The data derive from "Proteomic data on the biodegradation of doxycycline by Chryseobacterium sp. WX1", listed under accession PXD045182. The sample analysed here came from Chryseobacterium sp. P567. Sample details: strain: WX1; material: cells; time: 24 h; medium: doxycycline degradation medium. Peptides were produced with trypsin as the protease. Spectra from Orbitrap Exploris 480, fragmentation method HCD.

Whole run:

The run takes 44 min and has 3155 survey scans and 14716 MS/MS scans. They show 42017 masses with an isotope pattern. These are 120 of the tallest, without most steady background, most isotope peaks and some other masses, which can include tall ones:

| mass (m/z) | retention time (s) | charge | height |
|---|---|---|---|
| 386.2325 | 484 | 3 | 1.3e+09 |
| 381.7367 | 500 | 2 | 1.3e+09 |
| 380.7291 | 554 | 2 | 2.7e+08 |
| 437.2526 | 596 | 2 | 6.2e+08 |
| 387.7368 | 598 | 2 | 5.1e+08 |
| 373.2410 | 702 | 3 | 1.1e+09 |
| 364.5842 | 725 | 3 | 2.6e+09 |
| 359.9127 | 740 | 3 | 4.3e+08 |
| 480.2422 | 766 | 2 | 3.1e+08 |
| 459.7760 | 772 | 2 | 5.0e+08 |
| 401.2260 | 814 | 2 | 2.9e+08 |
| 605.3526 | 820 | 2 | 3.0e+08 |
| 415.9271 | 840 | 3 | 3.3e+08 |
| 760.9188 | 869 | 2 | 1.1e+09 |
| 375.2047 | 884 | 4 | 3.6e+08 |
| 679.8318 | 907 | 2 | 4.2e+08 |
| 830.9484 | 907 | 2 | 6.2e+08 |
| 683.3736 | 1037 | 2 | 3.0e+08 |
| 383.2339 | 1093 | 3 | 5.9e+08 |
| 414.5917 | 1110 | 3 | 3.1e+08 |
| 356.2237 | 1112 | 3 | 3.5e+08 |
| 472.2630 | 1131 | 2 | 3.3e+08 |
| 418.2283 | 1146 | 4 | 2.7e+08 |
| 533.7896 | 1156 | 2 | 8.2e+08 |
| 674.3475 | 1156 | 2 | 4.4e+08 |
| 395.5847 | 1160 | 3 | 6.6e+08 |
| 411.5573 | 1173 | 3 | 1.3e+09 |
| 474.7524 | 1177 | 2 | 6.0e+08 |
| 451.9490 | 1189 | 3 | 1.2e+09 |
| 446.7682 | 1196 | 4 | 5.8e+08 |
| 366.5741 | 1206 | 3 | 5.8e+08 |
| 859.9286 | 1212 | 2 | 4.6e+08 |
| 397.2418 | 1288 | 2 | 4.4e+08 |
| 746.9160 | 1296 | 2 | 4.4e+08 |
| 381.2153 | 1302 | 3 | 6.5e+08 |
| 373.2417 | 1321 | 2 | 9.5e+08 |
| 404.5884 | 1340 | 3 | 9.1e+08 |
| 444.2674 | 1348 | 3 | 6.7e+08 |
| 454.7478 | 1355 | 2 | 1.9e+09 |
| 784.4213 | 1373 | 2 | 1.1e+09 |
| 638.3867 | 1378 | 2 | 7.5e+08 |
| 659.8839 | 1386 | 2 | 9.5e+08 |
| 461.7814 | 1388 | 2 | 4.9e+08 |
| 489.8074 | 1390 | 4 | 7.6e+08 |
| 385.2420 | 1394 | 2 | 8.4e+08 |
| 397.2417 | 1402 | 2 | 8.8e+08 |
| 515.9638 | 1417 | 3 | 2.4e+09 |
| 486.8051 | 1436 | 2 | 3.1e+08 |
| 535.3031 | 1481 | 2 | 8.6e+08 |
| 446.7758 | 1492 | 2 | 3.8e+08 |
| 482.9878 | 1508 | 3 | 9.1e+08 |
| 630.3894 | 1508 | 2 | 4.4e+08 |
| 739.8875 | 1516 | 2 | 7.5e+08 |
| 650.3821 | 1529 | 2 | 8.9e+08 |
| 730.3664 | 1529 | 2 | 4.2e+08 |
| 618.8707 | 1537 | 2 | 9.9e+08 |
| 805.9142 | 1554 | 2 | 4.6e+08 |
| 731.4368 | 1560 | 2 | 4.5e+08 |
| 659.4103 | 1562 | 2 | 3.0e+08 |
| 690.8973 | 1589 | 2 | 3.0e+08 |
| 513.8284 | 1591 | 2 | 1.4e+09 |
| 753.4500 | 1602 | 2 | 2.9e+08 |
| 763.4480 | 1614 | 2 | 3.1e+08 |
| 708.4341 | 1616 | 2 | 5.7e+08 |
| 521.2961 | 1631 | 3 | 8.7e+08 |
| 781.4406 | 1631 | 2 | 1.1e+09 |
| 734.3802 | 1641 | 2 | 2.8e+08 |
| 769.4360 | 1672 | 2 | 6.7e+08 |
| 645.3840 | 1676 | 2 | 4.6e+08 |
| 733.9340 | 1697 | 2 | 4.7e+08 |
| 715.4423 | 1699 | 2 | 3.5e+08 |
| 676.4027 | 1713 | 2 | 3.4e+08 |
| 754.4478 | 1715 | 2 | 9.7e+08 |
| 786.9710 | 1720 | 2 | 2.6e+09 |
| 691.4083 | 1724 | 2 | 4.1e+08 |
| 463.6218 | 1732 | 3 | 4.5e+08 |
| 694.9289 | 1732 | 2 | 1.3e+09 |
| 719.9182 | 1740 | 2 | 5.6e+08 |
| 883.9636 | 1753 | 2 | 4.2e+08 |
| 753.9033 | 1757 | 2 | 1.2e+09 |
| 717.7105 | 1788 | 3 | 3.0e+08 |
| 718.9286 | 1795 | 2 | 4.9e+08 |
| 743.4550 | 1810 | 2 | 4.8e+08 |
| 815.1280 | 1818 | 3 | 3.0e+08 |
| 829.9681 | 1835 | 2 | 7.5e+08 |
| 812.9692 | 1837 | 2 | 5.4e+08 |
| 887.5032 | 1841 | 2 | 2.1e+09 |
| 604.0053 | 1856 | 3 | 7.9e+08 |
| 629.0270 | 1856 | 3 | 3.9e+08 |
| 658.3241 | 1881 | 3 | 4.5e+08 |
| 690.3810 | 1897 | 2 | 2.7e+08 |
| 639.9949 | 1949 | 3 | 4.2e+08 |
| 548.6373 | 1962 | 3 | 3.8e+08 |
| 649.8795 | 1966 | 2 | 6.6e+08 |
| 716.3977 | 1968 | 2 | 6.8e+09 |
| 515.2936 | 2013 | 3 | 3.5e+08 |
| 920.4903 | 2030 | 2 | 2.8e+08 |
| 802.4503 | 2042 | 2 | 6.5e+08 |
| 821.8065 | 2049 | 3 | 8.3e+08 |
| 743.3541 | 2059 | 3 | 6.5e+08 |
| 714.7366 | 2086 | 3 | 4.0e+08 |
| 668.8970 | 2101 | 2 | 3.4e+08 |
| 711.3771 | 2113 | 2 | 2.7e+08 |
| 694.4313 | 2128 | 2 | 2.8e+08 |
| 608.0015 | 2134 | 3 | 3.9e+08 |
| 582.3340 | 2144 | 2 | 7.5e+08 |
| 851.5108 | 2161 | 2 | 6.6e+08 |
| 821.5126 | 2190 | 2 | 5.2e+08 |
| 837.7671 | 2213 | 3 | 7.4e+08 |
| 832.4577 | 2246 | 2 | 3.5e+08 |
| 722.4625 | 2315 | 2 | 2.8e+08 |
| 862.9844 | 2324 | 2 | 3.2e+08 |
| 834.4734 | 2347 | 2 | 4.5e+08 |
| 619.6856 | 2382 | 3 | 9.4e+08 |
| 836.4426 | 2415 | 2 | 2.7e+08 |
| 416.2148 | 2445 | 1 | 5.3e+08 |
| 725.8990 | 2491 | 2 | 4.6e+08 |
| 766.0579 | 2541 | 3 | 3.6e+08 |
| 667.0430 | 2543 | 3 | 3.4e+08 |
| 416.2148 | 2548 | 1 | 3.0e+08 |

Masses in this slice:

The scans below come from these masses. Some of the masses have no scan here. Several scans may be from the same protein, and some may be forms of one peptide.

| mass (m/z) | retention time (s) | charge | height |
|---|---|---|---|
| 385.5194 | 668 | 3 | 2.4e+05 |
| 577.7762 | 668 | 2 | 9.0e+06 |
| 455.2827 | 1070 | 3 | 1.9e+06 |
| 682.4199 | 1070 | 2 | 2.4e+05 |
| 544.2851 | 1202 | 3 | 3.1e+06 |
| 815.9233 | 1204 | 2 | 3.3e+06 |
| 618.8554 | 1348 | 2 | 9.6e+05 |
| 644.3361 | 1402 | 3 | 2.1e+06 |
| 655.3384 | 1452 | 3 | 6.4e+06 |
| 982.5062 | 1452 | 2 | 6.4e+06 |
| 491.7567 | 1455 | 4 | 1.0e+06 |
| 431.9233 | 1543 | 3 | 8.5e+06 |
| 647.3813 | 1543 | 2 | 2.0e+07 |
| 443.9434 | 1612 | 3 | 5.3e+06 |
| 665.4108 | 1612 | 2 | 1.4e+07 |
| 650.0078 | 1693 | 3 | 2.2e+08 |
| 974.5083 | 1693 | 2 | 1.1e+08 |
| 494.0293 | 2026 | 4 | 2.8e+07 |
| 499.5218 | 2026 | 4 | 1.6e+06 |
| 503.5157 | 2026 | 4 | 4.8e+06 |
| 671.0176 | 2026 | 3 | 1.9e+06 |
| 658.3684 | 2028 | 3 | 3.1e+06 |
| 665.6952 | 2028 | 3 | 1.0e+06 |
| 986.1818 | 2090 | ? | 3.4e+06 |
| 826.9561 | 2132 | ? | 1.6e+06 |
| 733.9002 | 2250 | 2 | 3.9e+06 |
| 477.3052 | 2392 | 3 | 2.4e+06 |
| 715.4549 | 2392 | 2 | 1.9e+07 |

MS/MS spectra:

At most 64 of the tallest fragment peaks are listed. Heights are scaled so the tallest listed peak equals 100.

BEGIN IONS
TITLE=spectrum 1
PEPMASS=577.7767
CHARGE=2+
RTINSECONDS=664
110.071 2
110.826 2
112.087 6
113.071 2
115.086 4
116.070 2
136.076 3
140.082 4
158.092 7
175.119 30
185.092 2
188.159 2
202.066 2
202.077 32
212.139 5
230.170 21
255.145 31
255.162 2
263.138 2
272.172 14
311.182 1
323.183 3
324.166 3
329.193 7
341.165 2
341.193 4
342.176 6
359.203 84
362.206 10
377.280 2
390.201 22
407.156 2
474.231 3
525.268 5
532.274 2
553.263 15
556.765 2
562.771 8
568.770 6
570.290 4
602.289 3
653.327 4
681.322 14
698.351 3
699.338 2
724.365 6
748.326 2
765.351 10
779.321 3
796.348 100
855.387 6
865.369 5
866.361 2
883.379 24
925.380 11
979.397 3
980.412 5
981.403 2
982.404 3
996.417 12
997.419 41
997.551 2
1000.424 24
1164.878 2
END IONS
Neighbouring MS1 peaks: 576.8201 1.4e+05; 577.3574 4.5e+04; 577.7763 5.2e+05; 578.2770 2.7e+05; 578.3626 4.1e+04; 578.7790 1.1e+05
Peak assignments:
175.119 → y1 +R
272.172 → y2 +P
359.203 → y3 +S
474.231 → y4 +D
602.289 → y5 +Q
765.351 → y6 +Y
390.201 → b1 +[TMT6plex]-C[Carbamidomethyl]
553.263 → b2 +Y
681.322 → b3 +Q
796.348 → b4 +D
883.379 → b5 +S
158.092 → y1-NH3
255.145 → y2-NH3
341.193 → y3-H2O
342.176 → y3-NH3
748.326 → y6-NH3
779.321 → b4-NH3
865.369 → b5-H2O
866.361 → b5-NH3
362.206 → a1
525.268 → a2
653.327 → a3
855.387 → a5
568.770 → parent-H2O^2+
185.092 → int(SP)
407.156 → int(YQD)
112.087 → immonium R-NH3
136.076 → immonium Y
230.170 → whole tag
Leading candidate: [TMT6plex]-C[Carbamidomethyl]YQDSPR
Confidence: 99%
Source protein: succinate dehydrogenase (EU348_02085, A0A411DI48, Chryseobacterium indologenes)

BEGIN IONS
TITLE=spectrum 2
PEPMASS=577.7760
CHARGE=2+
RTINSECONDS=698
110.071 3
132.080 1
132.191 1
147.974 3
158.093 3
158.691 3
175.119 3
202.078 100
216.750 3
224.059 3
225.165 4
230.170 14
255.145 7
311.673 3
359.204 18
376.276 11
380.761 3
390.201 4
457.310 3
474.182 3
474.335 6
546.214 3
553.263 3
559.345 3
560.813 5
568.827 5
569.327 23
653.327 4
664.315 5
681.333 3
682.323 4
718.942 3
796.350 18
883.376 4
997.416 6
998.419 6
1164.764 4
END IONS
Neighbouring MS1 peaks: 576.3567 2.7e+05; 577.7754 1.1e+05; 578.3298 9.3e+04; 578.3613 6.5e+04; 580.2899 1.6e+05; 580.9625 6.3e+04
The same precursor as scan 1. Recurring here: that scan's b1, b2, b4, b5, y1 and y3.
Peak assignments:
175.119 → y1 +R
359.204 → y3 +SP
390.201 → b1 +[TMT6plex]-C[Carbamidomethyl]
553.263 → b2 +Y
796.350 → b4 +QD
883.376 → b5 +S
158.093 → y1-NH3
255.145 → y2-NH3
653.327 → a3
230.170 → whole tag
Leading candidate: [TMT6plex]-C[Carbamidomethyl]YQDSPR
Confidence: 99%
Source protein: succinate dehydrogenase (EU348_02085, A0A411DI48, Chryseobacterium indologenes)

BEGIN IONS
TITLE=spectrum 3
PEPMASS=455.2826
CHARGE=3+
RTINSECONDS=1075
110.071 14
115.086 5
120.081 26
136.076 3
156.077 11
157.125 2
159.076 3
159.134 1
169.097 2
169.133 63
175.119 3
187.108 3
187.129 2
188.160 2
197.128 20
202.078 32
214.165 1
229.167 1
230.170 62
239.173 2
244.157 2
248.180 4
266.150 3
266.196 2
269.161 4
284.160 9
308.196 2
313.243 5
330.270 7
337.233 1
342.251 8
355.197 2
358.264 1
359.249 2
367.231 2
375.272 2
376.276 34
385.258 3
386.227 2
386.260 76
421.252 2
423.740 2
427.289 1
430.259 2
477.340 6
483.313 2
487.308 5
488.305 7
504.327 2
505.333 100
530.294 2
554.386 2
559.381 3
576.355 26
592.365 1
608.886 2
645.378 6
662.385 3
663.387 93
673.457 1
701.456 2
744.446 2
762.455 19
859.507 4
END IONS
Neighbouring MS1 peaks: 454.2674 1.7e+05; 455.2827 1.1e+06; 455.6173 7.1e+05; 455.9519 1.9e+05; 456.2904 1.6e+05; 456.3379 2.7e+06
Peak assignments:
376.276 → y1 +K[TMT6plex]
576.355 → y3 +AE
663.387 → y4 +S
762.455 → y5 +V
859.507 → y6 +P
608.886 → y7^2+ +K[TMT6plex]
505.333 → b2 +FK[TMT6plex]
701.456 → b4 +PV
358.264 → y1-H2O
359.249 → y1-NH3
487.308 → y2-H2O
244.157 → y2-H2O^2+
645.378 → y4-H2O
744.446 → y5-H2O
421.252 → y6-H2O^2+
488.305 → b2-NH3
477.340 → a2
673.457 → a4
159.076 → int(SA)
169.097 → int(VS-H2O)
169.133 → int(PV-CO)
187.108 → int(VS)
197.128 → int(PV)
266.150 → int(PVS-H2O)
284.160 → int(PVS)
355.197 → int(PVSA)
554.386 → int(K[TMT6plex]PV)
120.081 → immonium F
230.170 → whole tag
Leading candidate: FK[TMT6plex]PVSAEK[TMT6plex]
Confidence: 99%
Source protein: Polyketide cyclase (EU348_07540, A0A411DKY1, Chryseobacterium indologenes)

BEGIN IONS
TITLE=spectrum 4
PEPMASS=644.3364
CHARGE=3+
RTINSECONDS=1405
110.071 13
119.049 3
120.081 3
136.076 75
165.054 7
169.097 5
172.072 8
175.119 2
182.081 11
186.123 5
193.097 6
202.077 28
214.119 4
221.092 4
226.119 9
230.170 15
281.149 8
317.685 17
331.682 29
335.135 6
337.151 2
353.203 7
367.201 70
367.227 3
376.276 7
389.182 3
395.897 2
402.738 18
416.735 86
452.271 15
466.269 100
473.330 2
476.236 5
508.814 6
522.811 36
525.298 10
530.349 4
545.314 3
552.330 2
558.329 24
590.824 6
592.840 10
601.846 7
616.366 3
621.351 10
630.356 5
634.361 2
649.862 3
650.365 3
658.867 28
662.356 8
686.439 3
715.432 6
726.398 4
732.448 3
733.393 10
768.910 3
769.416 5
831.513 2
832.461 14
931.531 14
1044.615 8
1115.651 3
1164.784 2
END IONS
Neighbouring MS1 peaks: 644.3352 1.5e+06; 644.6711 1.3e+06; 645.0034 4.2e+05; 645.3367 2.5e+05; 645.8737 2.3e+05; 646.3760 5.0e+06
Peak assignments:
182.081 → y1 +Y
281.149 → y2 +V
367.227 → b1 +[TMT6plex]-H
525.298 → b3 +SA
662.356 → b4 +H
331.682 → b4^2+
733.393 → b5 +A
367.201 → b5^2+
832.461 → b6 +V
416.735 → b6^2+
931.531 → b7 +V
466.269 → b7^2+
1044.615 → b8 +I
522.811 → b8^2+
1115.651 → b9 +A
558.329 → b9^2+
601.846 → b10^2+ +S
630.356 → b11^2+ +G
658.867 → b12^2+ +G
768.910 → b14^2+ +YG
592.840 → b10-H2O^2+
621.351 → b11-H2O^2+
649.862 → b12-H2O^2+
634.361 → a4
172.072 → int(GN)
186.123 → int(NV-CO)
193.097 → int(GY-CO)
214.119 → int(NV)
221.092 → int(GY)
335.135 → int(YGN)
110.071 → immonium H
136.076 → immonium Y
230.170 → whole tag
650.365 → b12-H2O^2+ M+1
769.416 → b14^2+ M+1
Leading candidate: [TMT6plex]-HSAHAVVIASGGYGNVY
Confidence: 99%
Source protein: succinate dehydrogenase (EU348_02085, A0A411DI48, Chryseobacterium indologenes)

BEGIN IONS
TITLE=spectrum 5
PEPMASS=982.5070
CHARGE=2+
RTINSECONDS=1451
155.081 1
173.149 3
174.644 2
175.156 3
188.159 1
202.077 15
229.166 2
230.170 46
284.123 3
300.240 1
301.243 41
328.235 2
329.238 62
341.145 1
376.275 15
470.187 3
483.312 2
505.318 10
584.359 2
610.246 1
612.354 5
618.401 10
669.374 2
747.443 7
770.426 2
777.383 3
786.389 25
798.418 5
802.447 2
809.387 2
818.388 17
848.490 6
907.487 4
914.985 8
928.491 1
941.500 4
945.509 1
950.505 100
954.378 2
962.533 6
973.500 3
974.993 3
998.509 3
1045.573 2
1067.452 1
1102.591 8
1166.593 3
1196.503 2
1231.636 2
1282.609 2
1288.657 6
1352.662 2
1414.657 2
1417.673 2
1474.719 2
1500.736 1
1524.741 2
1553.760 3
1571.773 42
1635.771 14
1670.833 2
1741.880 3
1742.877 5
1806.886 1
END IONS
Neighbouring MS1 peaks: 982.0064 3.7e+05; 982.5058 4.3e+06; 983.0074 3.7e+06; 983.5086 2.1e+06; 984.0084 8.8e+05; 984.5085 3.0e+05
Peak assignments:
376.275 → y1 +K[TMT6plex]
505.318 → y2 +E
618.401 → y3 +L
747.443 → y4 +E
848.490 → y5 +T
962.533 → y6 +N
1166.593 → y8 +GM[Oxidation]
1352.662 → y10 +GE
1635.771 → y13 +PGE
818.388 → y13^2+
329.238 → b1 +[TMT6plex]-V
483.312 → b3 +PG
612.354 → b4 +E
669.374 → b5 +G
798.418 → b6 +E
945.509 → y6-NH3
1045.573 → y7-CH4SO
1102.591 → y8-CH4SO
1231.636 → y9-CH4SO
1288.657 → y10-CH4SO
1474.719 → y12-CH4SO
1571.773 → y13-CH4SO
786.389 → y13-CH4SO^2+
809.387 → y13-H2O^2+
1282.609 → b11-CH4SO
1524.741 → b13-CH4SO
301.243 → a1
584.359 → a4
770.426 → a6
950.505 → parent-CH4SO^2+
973.500 → parent-H2O^2+
284.123 → int(PGE)
341.145 → int(PGEG)
470.187 → int(PGEGE)
230.170 → whole tag
Leading candidate: [TMT6plex]-VPGEGEGM[Oxidation]NTELEK[TMT6plex]
Confidence: 99%
Source protein: succinate dehydrogenase (EU348_02085, A0A411DI48, Chryseobacterium indologenes)

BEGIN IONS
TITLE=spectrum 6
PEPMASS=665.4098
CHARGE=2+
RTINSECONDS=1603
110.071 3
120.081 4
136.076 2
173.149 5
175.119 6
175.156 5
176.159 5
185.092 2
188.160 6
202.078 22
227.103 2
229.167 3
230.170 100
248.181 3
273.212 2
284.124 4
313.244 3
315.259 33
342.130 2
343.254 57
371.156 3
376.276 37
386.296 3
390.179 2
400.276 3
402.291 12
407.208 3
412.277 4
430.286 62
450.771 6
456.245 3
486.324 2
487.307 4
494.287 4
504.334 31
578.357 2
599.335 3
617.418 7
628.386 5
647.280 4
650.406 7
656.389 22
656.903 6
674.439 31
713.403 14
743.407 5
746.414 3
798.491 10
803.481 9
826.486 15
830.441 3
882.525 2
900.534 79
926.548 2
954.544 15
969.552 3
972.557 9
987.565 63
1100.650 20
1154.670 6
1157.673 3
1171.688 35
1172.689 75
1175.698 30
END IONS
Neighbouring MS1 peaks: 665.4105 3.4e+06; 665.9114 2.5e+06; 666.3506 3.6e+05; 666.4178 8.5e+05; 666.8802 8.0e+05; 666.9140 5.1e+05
Peak assignments:
376.276 → y1 +K[TMT6plex]
504.334 → y2 +Q
617.418 → y3 +I
674.439 → y4 +G
803.481 → y5 +E
900.534 → y6 +P
450.771 → y6^2+
987.565 → y7 +S
494.287 → y7^2+
343.254 → b1 +[TMT6plex]-L
430.286 → b2 +S
713.403 → b5 +PEG
826.486 → b6 +I
954.544 → b7 +Q
486.324 → y2-H2O
487.307 → y2-NH3
882.525 → y6-H2O
969.552 → y7-H2O
412.277 → b2-H2O
315.259 → a1
402.291 → a2
798.491 → a6
926.548 → a7
656.903 → parent-NH3^2+
185.092 → int(SP)
227.103 → int(PE)
284.124 → int(PEG)
371.156 → int(SPEG)
230.170 → whole tag
Leading candidate: [TMT6plex]-LSPEGIQK[TMT6plex]
Confidence: 99%
Source protein: Gliding motility protein GldN (gldN, A0A5R9PSZ0, Chryseobacterium indologenes)

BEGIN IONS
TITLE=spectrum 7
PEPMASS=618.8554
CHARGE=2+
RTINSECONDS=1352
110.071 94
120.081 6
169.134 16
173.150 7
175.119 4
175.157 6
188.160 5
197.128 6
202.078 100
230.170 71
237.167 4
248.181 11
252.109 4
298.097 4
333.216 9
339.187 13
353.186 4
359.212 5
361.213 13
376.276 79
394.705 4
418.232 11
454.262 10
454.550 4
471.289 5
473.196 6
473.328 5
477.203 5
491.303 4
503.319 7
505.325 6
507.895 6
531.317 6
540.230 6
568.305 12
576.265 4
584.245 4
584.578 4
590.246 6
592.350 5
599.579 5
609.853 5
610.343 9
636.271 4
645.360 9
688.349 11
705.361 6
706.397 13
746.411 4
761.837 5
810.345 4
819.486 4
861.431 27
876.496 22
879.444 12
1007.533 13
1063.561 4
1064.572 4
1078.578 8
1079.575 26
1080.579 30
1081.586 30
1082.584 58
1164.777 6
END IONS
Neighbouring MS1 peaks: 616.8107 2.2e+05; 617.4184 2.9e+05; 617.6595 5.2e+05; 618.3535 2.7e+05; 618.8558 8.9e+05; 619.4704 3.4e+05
Peak assignments:
376.276 → y1 +K[TMT6plex]
491.303 → y2 +D
592.350 → y3 +T
706.397 → y4 +N
819.486 → y5 +L
876.496 → y6 +G
361.213 → b1 +[TMT6plex]-M
418.232 → b2 +G
531.317 → b3 +L
645.360 → b4 +N
746.411 → b5 +T
861.431 → b6 +D
333.216 → a1
503.319 → a3
609.853 → parent-H2O^2+
610.343 → parent-NH3^2+
230.170 → whole tag
Leading candidate: [TMT6plex]-MGLNTDK[TMT6plex]
Confidence: 99%
Source protein: acetyl-CoA C-acyltransferase (AOB46_11045, A0A0N0ZWS6, Chryseobacterium indologenes)

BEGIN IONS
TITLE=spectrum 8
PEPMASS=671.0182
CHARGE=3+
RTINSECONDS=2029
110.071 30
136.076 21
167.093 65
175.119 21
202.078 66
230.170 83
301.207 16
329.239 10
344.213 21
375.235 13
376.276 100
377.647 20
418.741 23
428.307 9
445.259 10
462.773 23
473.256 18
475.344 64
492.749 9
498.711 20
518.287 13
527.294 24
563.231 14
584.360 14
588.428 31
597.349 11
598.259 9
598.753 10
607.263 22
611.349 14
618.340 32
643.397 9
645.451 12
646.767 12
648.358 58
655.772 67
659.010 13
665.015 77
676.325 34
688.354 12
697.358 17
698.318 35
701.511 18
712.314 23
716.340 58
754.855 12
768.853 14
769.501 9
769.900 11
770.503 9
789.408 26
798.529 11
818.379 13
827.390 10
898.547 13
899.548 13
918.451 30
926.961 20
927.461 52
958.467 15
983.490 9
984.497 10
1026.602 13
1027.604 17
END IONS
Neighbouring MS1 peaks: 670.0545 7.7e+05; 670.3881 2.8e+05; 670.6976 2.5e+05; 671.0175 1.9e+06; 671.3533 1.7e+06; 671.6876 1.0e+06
Peak assignments:
376.276 → y1 +K[TMT6plex]
475.344 → y2 +V
588.428 → y3 +I
701.511 → y4 +L
527.294 → y7^2+ +E[Cation:Ca]AN
648.358 → y9^2+ +IE
769.900 → y12^2+ +GAD
344.213 → b1 +[TMT6plex]-N
473.256 → b2 +E
716.340 → b5 +GAD
958.467 → b7 +IE
798.529 → y5-NH3
518.287 → y7-H2O^2+
697.358 → y10-NH3^2+
445.259 → a2
665.015 → parent-H2O^3+
230.170 → whole tag
Leading candidate: [TMT6plex]-NEGADIEEANLIVK[TMT6plex] and a calcium ion in place of two protons (+37.947 Da), position not fixed by the fragments
Confidence: 90%
Source protein: Large ribosomal subunit protein uL22 (rplV, A0A0N0ZX59, Chryseobacterium indologenes)

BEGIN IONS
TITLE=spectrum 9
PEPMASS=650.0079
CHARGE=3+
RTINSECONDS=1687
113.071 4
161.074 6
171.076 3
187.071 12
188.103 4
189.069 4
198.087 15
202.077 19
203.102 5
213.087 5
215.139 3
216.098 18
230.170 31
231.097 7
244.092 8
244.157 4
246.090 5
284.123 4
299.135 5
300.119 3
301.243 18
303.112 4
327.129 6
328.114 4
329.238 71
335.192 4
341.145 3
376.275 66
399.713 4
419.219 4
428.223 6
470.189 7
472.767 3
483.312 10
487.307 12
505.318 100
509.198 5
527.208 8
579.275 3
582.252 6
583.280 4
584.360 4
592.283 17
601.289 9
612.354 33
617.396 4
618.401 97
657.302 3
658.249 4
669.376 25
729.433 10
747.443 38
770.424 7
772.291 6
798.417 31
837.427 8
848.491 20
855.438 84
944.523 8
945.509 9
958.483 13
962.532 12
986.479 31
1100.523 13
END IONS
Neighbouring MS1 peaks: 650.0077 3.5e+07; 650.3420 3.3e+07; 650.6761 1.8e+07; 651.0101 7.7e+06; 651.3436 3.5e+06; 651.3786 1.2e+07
Relative to scan 5, this peptide measures about 16.00 Da lighter. Shared peaks include scan 5's b5, b6, y1, y2, y3, y4, y5 and y6.
Peak assignments:
376.275 → y1 +K[TMT6plex]
505.318 → y2 +E
618.401 → y3 +L
747.443 → y4 +E
848.491 → y5 +T
962.532 → y6 +N
329.238 → b1 +[TMT6plex]-V
483.312 → b3 +PG
612.354 → b4 +E
669.376 → b5 +G
798.417 → b6 +E
855.438 → b7 +G
986.479 → b8 +M
1100.523 → b9 +N
487.307 → y2-H2O
244.157 → y2-H2O^2+
729.433 → y4-H2O
944.523 → y6-H2O
945.509 → y6-NH3
472.767 → y6-H2O^2+
837.427 → b7-H2O
301.243 → a1
584.360 → a4
770.424 → a6
958.483 → a8
161.074 → int(GM-CO)
187.071 → int(GE)
188.103 → int(NT-CO)
189.069 → int(GM)
198.087 → int(NT-H2O)
203.102 → int(TE-CO)
213.087 → int(TE-H2O)
216.098 → int(NT)
231.097 → int(TE)
244.092 → int(GEG)
246.090 → int(MN)
284.123 → int(PGE)
303.112 → int(GMN)
341.145 → int(PGEG)
470.189 → int(PGEGE)
527.208 → int(PGEGEG)
230.170 → whole tag
Leading candidate: [TMT6plex]-VPGEGEGMNTELEK[TMT6plex]
Confidence: 99%
Source protein: succinate dehydrogenase (EU348_02085, A0A411DI48, Chryseobacterium indologenes)

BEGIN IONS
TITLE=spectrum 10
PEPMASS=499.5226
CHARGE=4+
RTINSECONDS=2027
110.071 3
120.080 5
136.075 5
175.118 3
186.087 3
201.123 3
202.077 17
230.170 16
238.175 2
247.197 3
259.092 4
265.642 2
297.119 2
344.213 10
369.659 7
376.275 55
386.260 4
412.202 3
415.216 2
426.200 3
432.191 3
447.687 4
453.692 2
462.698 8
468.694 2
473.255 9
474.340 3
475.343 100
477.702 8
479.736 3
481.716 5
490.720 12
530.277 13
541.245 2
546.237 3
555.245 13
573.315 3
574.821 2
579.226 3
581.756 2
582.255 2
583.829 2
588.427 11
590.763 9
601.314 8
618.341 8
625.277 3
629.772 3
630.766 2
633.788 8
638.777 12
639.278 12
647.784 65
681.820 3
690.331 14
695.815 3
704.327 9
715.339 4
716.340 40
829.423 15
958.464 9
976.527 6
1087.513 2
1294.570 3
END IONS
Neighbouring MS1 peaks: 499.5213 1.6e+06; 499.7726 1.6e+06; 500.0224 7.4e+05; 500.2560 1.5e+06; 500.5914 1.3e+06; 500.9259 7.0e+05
Against scan 8, the neutral mass is about 15.97 Da lighter. Recurring here: that scan's b1, b2, b5, b7, y1, y2 and y3.
Peak assignments:
376.275 → y1 +K[TMT6plex]
475.343 → y2 +V
238.175 → y2^2+
588.427 → y3 +I
583.829 → y8^2+
344.213 → b1 +[TMT6plex]-N
473.255 → b2 +E
530.277 → b3 +G
601.314 → b4 +A
716.340 → b5 +D
829.423 → b6 +I
958.464 → b7 +E
1294.570 → b10 +E[Cation:Na]AN
573.315 → a4
186.087 → int(AN)
230.170 → whole tag
Leading candidate: [TMT6plex]-NEGADIEEANLIVK[TMT6plex] with a sodium ion in place of a proton (+21.982 Da) (unlocalised)
Confidence: 90%
Source protein: Large ribosomal subunit protein uL22 (rplV, A0A0N0ZX59, Chryseobacterium indologenes)

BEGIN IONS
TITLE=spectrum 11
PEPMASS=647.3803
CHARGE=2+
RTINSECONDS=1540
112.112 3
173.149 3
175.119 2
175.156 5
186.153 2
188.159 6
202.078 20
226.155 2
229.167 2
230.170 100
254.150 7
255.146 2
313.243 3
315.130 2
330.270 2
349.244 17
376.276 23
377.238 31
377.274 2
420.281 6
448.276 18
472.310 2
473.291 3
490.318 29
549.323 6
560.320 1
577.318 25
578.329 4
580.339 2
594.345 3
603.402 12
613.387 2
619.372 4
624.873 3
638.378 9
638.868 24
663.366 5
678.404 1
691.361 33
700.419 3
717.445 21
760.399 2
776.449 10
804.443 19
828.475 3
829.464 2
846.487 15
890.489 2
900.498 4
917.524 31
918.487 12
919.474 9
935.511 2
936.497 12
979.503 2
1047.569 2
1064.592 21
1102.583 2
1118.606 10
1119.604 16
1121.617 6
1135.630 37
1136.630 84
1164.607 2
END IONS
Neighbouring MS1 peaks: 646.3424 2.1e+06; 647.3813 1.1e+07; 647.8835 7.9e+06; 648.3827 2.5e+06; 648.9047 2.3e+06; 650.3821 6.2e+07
Peak assignments:
376.276 → y1 +K[TMT6plex]
490.318 → y2 +N
603.402 → y3 +I
717.445 → y4 +N
846.487 → y5 +E
917.524 → y6 +A
377.238 → b1 +[TMT6plex]-F
448.276 → b2 +A
577.318 → b3 +E
691.361 → b4 +N
804.443 → b5 +I
918.487 → b6 +N
472.310 → y2-H2O
473.291 → y2-NH3
700.419 → y4-NH3
828.475 → y5-H2O
829.464 → y5-NH3
900.498 → y6-NH3
349.244 → a1
420.281 → a2
549.323 → a3
663.366 → a4
776.449 → a5
890.489 → a6
638.378 → parent-H2O^2+
638.868 → parent-NH3^2+
315.130 → int(AEN)
230.170 → whole tag
Leading candidate: [TMT6plex]-FAENINK[TMT6plex]
Confidence: 95%
Source protein: Polyketide cyclase (EU348_07540, A0A411DKY1, Chryseobacterium indologenes)

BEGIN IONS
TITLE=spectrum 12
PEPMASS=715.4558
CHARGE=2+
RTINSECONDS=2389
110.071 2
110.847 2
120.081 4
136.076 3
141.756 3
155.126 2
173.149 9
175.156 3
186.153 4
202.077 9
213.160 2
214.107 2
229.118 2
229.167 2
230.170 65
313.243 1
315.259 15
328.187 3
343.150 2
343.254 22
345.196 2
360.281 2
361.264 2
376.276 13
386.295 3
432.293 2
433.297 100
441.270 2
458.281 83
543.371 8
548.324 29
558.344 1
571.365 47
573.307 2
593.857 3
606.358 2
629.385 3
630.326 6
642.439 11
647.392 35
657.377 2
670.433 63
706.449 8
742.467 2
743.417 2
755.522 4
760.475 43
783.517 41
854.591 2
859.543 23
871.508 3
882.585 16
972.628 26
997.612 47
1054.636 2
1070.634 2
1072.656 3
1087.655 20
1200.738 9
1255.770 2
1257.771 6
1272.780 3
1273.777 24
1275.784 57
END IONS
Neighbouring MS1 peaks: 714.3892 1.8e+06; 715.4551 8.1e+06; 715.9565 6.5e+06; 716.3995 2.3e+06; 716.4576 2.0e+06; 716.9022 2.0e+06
Peak assignments:
376.276 → y1 +K[TMT6plex]
433.297 → y2 +G
548.324 → y3 +D
647.392 → y4 +V
760.475 → y5 +I
859.543 → y6 +V
972.628 → y7 +L
1087.655 → y8 +D
343.254 → b1 +[TMT6plex]-L
458.281 → b2 +D
571.365 → b3 +L
670.433 → b4 +V
783.517 → b5 +I
882.585 → b6 +V
997.612 → b7 +D
1054.636 → b8 +G
629.385 → y4-H2O
742.467 → y5-H2O
1070.634 → y8-NH3
315.259 → a1
543.371 → a3
642.439 → a4
755.522 → a5
854.591 → a6
706.449 → parent-H2O^2+
213.160 → int(LV)
229.118 → int(DL)
328.187 → int(DLV)
441.270 → int(DLVI)
230.170 → whole tag
Leading candidate: [TMT6plex]-LDLVIVDGK[TMT6plex]
Confidence: 99%
Source protein: succinate dehydrogenase (EU348_02085, A0A411DI48, Chryseobacterium indologenes)

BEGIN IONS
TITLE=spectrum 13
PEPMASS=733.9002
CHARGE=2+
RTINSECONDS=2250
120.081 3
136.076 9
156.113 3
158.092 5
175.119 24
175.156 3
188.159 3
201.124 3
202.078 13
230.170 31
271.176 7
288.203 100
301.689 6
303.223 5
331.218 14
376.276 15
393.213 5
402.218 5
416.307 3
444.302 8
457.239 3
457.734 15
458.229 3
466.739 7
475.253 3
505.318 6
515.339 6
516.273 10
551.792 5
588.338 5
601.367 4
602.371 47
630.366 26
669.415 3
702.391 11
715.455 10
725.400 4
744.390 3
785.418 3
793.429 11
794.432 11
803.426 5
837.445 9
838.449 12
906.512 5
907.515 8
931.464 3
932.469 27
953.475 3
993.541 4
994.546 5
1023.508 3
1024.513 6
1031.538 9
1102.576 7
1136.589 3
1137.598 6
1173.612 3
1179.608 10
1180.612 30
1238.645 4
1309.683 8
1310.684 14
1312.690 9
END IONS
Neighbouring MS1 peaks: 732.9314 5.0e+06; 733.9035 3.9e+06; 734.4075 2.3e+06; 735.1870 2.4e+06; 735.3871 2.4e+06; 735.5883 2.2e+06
Peak assignments:
175.119 → y1 +R
288.203 → y2 +I
837.445 → y7
1023.508 → y9 +AD
1136.589 → y10 +I
331.218 → b1 +[TMT6plex]-T
444.302 → b2 +I
515.339 → b3 +A
630.366 → b4 +D
793.429 → b5 +Y
906.512 → b6 +L
993.541 → b7 +S
1179.608 → b9 +AD
158.092 → y1-NH3
271.176 → y2-NH3
457.239 → y4-NH3
303.223 → a1
416.307 → a2
602.371 → a4
725.400 → parent-NH3^2+
136.076 → immonium Y
230.170 → whole tag
794.432 → b5 M+1
Leading candidate: [TMT6plex]-TIADYLSADIR
Confidence: 90%
Source protein: succinate dehydrogenase (EU348_02085, A0A411DI48, Chryseobacterium indologenes)

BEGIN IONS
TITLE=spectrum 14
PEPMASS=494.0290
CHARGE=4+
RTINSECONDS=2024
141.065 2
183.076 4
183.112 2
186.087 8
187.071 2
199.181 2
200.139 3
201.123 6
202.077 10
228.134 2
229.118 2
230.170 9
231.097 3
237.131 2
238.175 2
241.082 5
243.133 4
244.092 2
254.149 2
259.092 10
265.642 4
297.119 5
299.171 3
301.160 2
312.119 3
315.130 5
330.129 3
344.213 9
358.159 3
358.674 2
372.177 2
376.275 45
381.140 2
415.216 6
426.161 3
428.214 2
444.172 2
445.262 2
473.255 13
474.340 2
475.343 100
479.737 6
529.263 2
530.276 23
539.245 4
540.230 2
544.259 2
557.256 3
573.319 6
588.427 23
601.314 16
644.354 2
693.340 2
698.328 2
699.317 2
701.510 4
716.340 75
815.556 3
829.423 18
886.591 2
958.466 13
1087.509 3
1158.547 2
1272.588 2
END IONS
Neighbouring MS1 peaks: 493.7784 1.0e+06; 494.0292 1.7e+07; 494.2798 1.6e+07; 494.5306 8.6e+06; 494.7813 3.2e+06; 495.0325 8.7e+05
Against scan 10, this peptide measures about 21.97 Da lighter. Recurring here: scan 10's b4, b5, b6, b7, y1, y2, y2^2+ and y3. Shifted by that mass: that scan's b10 to 1272.588.
Peak assignments:
376.275 → y1 +K[TMT6plex]
475.343 → y2 +V
238.175 → y2^2+
588.427 → y3 +I
701.510 → y4 +L
815.556 → y5 +N
886.591 → y6 +A
344.213 → b1 +[TMT6plex]-N
473.255 → b2 +E
530.276 → b3 +G
601.314 → b4 +A
716.340 → b5 +D
829.423 → b6 +I
958.466 → b7 +E
1087.509 → b8 +E
1158.547 → b9 +A
1272.588 → b10 +N
698.328 → b5-H2O
699.317 → b5-NH3
445.262 → a2
573.319 → a4
186.087 → int(AN)
187.071 → int(EG)
200.139 → int(NL-CO)
201.123 → int(DI-CO)
228.134 → int(NL)
229.118 → int(DI)
231.097 → int(EE-CO)
241.082 → int(EE-H2O)
243.133 → int(IE)
244.092 → int(GAD)
259.092 → int(EE)
297.119 → int(EAN-H2O)
299.171 → int(ANL)
312.119 → int(EEA-H2O)
315.130 → int(EAN)
330.129 → int(EEA)
358.159 → int(DIE)
372.177 → int(IEE)
428.214 → int(EANL)
444.172 → int(EEAN)
230.170 → whole tag
Leading candidate: [TMT6plex]-NEGADIEEANLIVK[TMT6plex]
Confidence: 99%
Source protein: Large ribosomal subunit protein uL22 (rplV, A0A0N0ZX59, Chryseobacterium indologenes)

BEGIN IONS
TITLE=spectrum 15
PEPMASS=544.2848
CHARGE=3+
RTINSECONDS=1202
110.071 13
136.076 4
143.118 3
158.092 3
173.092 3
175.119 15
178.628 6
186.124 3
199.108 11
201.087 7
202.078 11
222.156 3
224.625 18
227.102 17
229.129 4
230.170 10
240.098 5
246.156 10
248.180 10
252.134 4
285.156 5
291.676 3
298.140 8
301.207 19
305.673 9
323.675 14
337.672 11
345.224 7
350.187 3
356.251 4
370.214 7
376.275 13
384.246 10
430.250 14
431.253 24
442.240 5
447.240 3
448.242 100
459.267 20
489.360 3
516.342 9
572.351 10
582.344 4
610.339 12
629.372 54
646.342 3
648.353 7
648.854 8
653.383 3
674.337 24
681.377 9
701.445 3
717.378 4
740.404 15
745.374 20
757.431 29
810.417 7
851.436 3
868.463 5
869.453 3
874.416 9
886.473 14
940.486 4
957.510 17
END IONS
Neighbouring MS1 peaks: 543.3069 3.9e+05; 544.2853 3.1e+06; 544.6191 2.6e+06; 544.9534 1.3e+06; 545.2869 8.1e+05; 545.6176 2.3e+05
Peak assignments:
175.119 → y1 +R
246.156 → y2 +A
345.224 → y3 +V
459.267 → y4 +N
572.351 → y5 +L
629.372 → y6 +G
757.431 → y7 +Q
886.473 → y8 +E
957.510 → y9 +A
301.207 → b1 +[TMT6plex]-A
448.242 → b2 +M[Oxidation]
674.337 → b4 +PE
745.374 → b5 +A
874.416 → b6 +E
158.092 → y1-NH3
229.129 → y2-NH3
442.240 → y4-NH3
740.404 → y7-NH3
868.463 → y8-H2O
869.453 → y8-NH3
940.486 → y9-NH3
384.246 → b2-CH4SO
610.339 → b4-CH4SO
681.377 → b5-CH4SO
810.417 → b6-CH4SO
646.342 → a4
717.378 → a5
173.092 → int(EA-CO)
199.108 → int(PE-CO)
201.087 → int(EA)
227.102 → int(PE)
285.156 → int(GLN)
298.140 → int(PEA)
230.170 → whole tag
Leading candidate: [TMT6plex]-AM[Oxidation]PEAEQGLNVAR
Confidence: 99%
Source protein: acetyl-CoA C-acyltransferase (AOB46_11045, A0A0N0ZWS6, Chryseobacterium indologenes)

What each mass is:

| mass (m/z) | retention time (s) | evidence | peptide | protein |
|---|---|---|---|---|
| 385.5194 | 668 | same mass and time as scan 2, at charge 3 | [TMT6plex]-C[Carbamidomethyl]YQDSPR | succinate dehydrogenase (A0A411DI48) |
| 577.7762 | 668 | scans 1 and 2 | [TMT6plex]-C[Carbamidomethyl]YQDSPR | succinate dehydrogenase (A0A411DI48) |
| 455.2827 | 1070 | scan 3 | FK[TMT6plex]PVSAEK[TMT6plex] | Polyketide cyclase (A0A411DKY1) |
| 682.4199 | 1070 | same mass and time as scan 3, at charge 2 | FK[TMT6plex]PVSAEK[TMT6plex] | Polyketide cyclase (A0A411DKY1) |
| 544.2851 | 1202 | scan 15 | [TMT6plex]-AM[Oxidation]PEAEQGLNVAR | acetyl-CoA C-acyltransferase (A0A0N0ZWS6) |
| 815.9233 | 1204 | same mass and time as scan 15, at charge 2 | [TMT6plex]-AM[Oxidation]PEAEQGLNVAR | acetyl-CoA C-acyltransferase (A0A0N0ZWS6) |
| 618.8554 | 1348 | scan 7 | [TMT6plex]-MGLNTDK[TMT6plex] | acetyl-CoA C-acyltransferase (A0A0N0ZWS6) |
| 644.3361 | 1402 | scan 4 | [TMT6plex]-HSAHAVVIASGGYGNVY | succinate dehydrogenase (A0A411DI48) |
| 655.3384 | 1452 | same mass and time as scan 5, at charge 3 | [TMT6plex]-VPGEGEGM[Oxidation]NTELEK[TMT6plex] | succinate dehydrogenase (A0A411DI48) |
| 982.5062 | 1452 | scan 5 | [TMT6plex]-VPGEGEGM[Oxidation]NTELEK[TMT6plex] | succinate dehydrogenase (A0A411DI48) |
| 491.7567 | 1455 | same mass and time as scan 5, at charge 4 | [TMT6plex]-VPGEGEGM[Oxidation]NTELEK[TMT6plex] | succinate dehydrogenase (A0A411DI48) |
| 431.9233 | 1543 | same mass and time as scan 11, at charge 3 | [TMT6plex]-FAENINK[TMT6plex] | Polyketide cyclase (A0A411DKY1) |
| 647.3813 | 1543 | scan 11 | [TMT6plex]-FAENINK[TMT6plex] | Polyketide cyclase (A0A411DKY1) |
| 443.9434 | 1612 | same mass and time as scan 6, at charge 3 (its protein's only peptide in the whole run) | [TMT6plex]-LSPEGIQK[TMT6plex] | gldN (rests on one peptide) |
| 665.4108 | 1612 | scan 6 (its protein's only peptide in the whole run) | [TMT6plex]-LSPEGIQK[TMT6plex] | gldN (rests on one peptide) |
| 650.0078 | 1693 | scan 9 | [TMT6plex]-VPGEGEGMNTELEK[TMT6plex] | succinate dehydrogenase (A0A411DI48) |
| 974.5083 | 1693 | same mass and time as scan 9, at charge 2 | [TMT6plex]-VPGEGEGMNTELEK[TMT6plex] | succinate dehydrogenase (A0A411DI48) |
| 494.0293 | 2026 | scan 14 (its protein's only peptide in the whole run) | [TMT6plex]-NEGADIEEANLIVK[TMT6plex] | rplV (rests on one peptide) |
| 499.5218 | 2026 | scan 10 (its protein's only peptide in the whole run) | [TMT6plex]-NEGADIEEANLIVK[TMT6plex] plus a sodium ion in place of a proton (+21.982 Da), site not determined | rplV (rests on one peptide) |
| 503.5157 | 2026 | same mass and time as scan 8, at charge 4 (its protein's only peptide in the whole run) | [TMT6plex]-NEGADIEEANLIVK[TMT6plex] with a calcium ion in place of two protons (+37.947 Da) (unlocalised) | rplV (rests on one peptide) |
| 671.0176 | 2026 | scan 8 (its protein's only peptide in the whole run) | [TMT6plex]-NEGADIEEANLIVK[TMT6plex] plus a calcium ion in place of two protons (+37.947 Da), site not determined | rplV (rests on one peptide) |
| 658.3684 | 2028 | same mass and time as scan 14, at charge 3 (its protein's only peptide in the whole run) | [TMT6plex]-NEGADIEEANLIVK[TMT6plex] | rplV (rests on one peptide) |
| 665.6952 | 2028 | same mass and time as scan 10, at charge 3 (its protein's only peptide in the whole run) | [TMT6plex]-NEGADIEEANLIVK[TMT6plex], carrying a sodium ion in place of a proton (+21.982 Da) at an undetermined site | rplV (rests on one peptide) |
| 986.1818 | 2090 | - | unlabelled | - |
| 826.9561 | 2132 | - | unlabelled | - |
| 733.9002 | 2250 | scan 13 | [TMT6plex]-TIADYLSADIR | succinate dehydrogenase (A0A411DI48) |
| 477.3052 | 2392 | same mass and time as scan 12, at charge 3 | [TMT6plex]-LDLVIVDGK[TMT6plex] | succinate dehydrogenase (A0A411DI48) |
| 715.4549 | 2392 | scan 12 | [TMT6plex]-LDLVIVDGK[TMT6plex] | succinate dehydrogenase (A0A411DI48) |

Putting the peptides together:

- Scans 1, 2, 4, 5, 9, 12 and 13: 5 peptides of succinate dehydrogenase (EU348_02085, A0A411DI48, Chryseobacterium indologenes). These scans cover residues 64-70, 193-201, 218-234, 486-496 and 574-587 of its 670 residues.
- Scans 3 and 11: 2 peptides of Polyketide cyclase (EU348_07540, A0A411DKY1, Chryseobacterium indologenes). These scans cover residues 126-133 and 160-166 of its 346 residues.
- Scans 7 and 15: 2 peptides of acetyl-CoA C-acyltransferase (AOB46_11045, A0A0N0ZWS6, Chryseobacterium indologenes). These scans cover residues 58-70 and 75-81 of its 392 residues.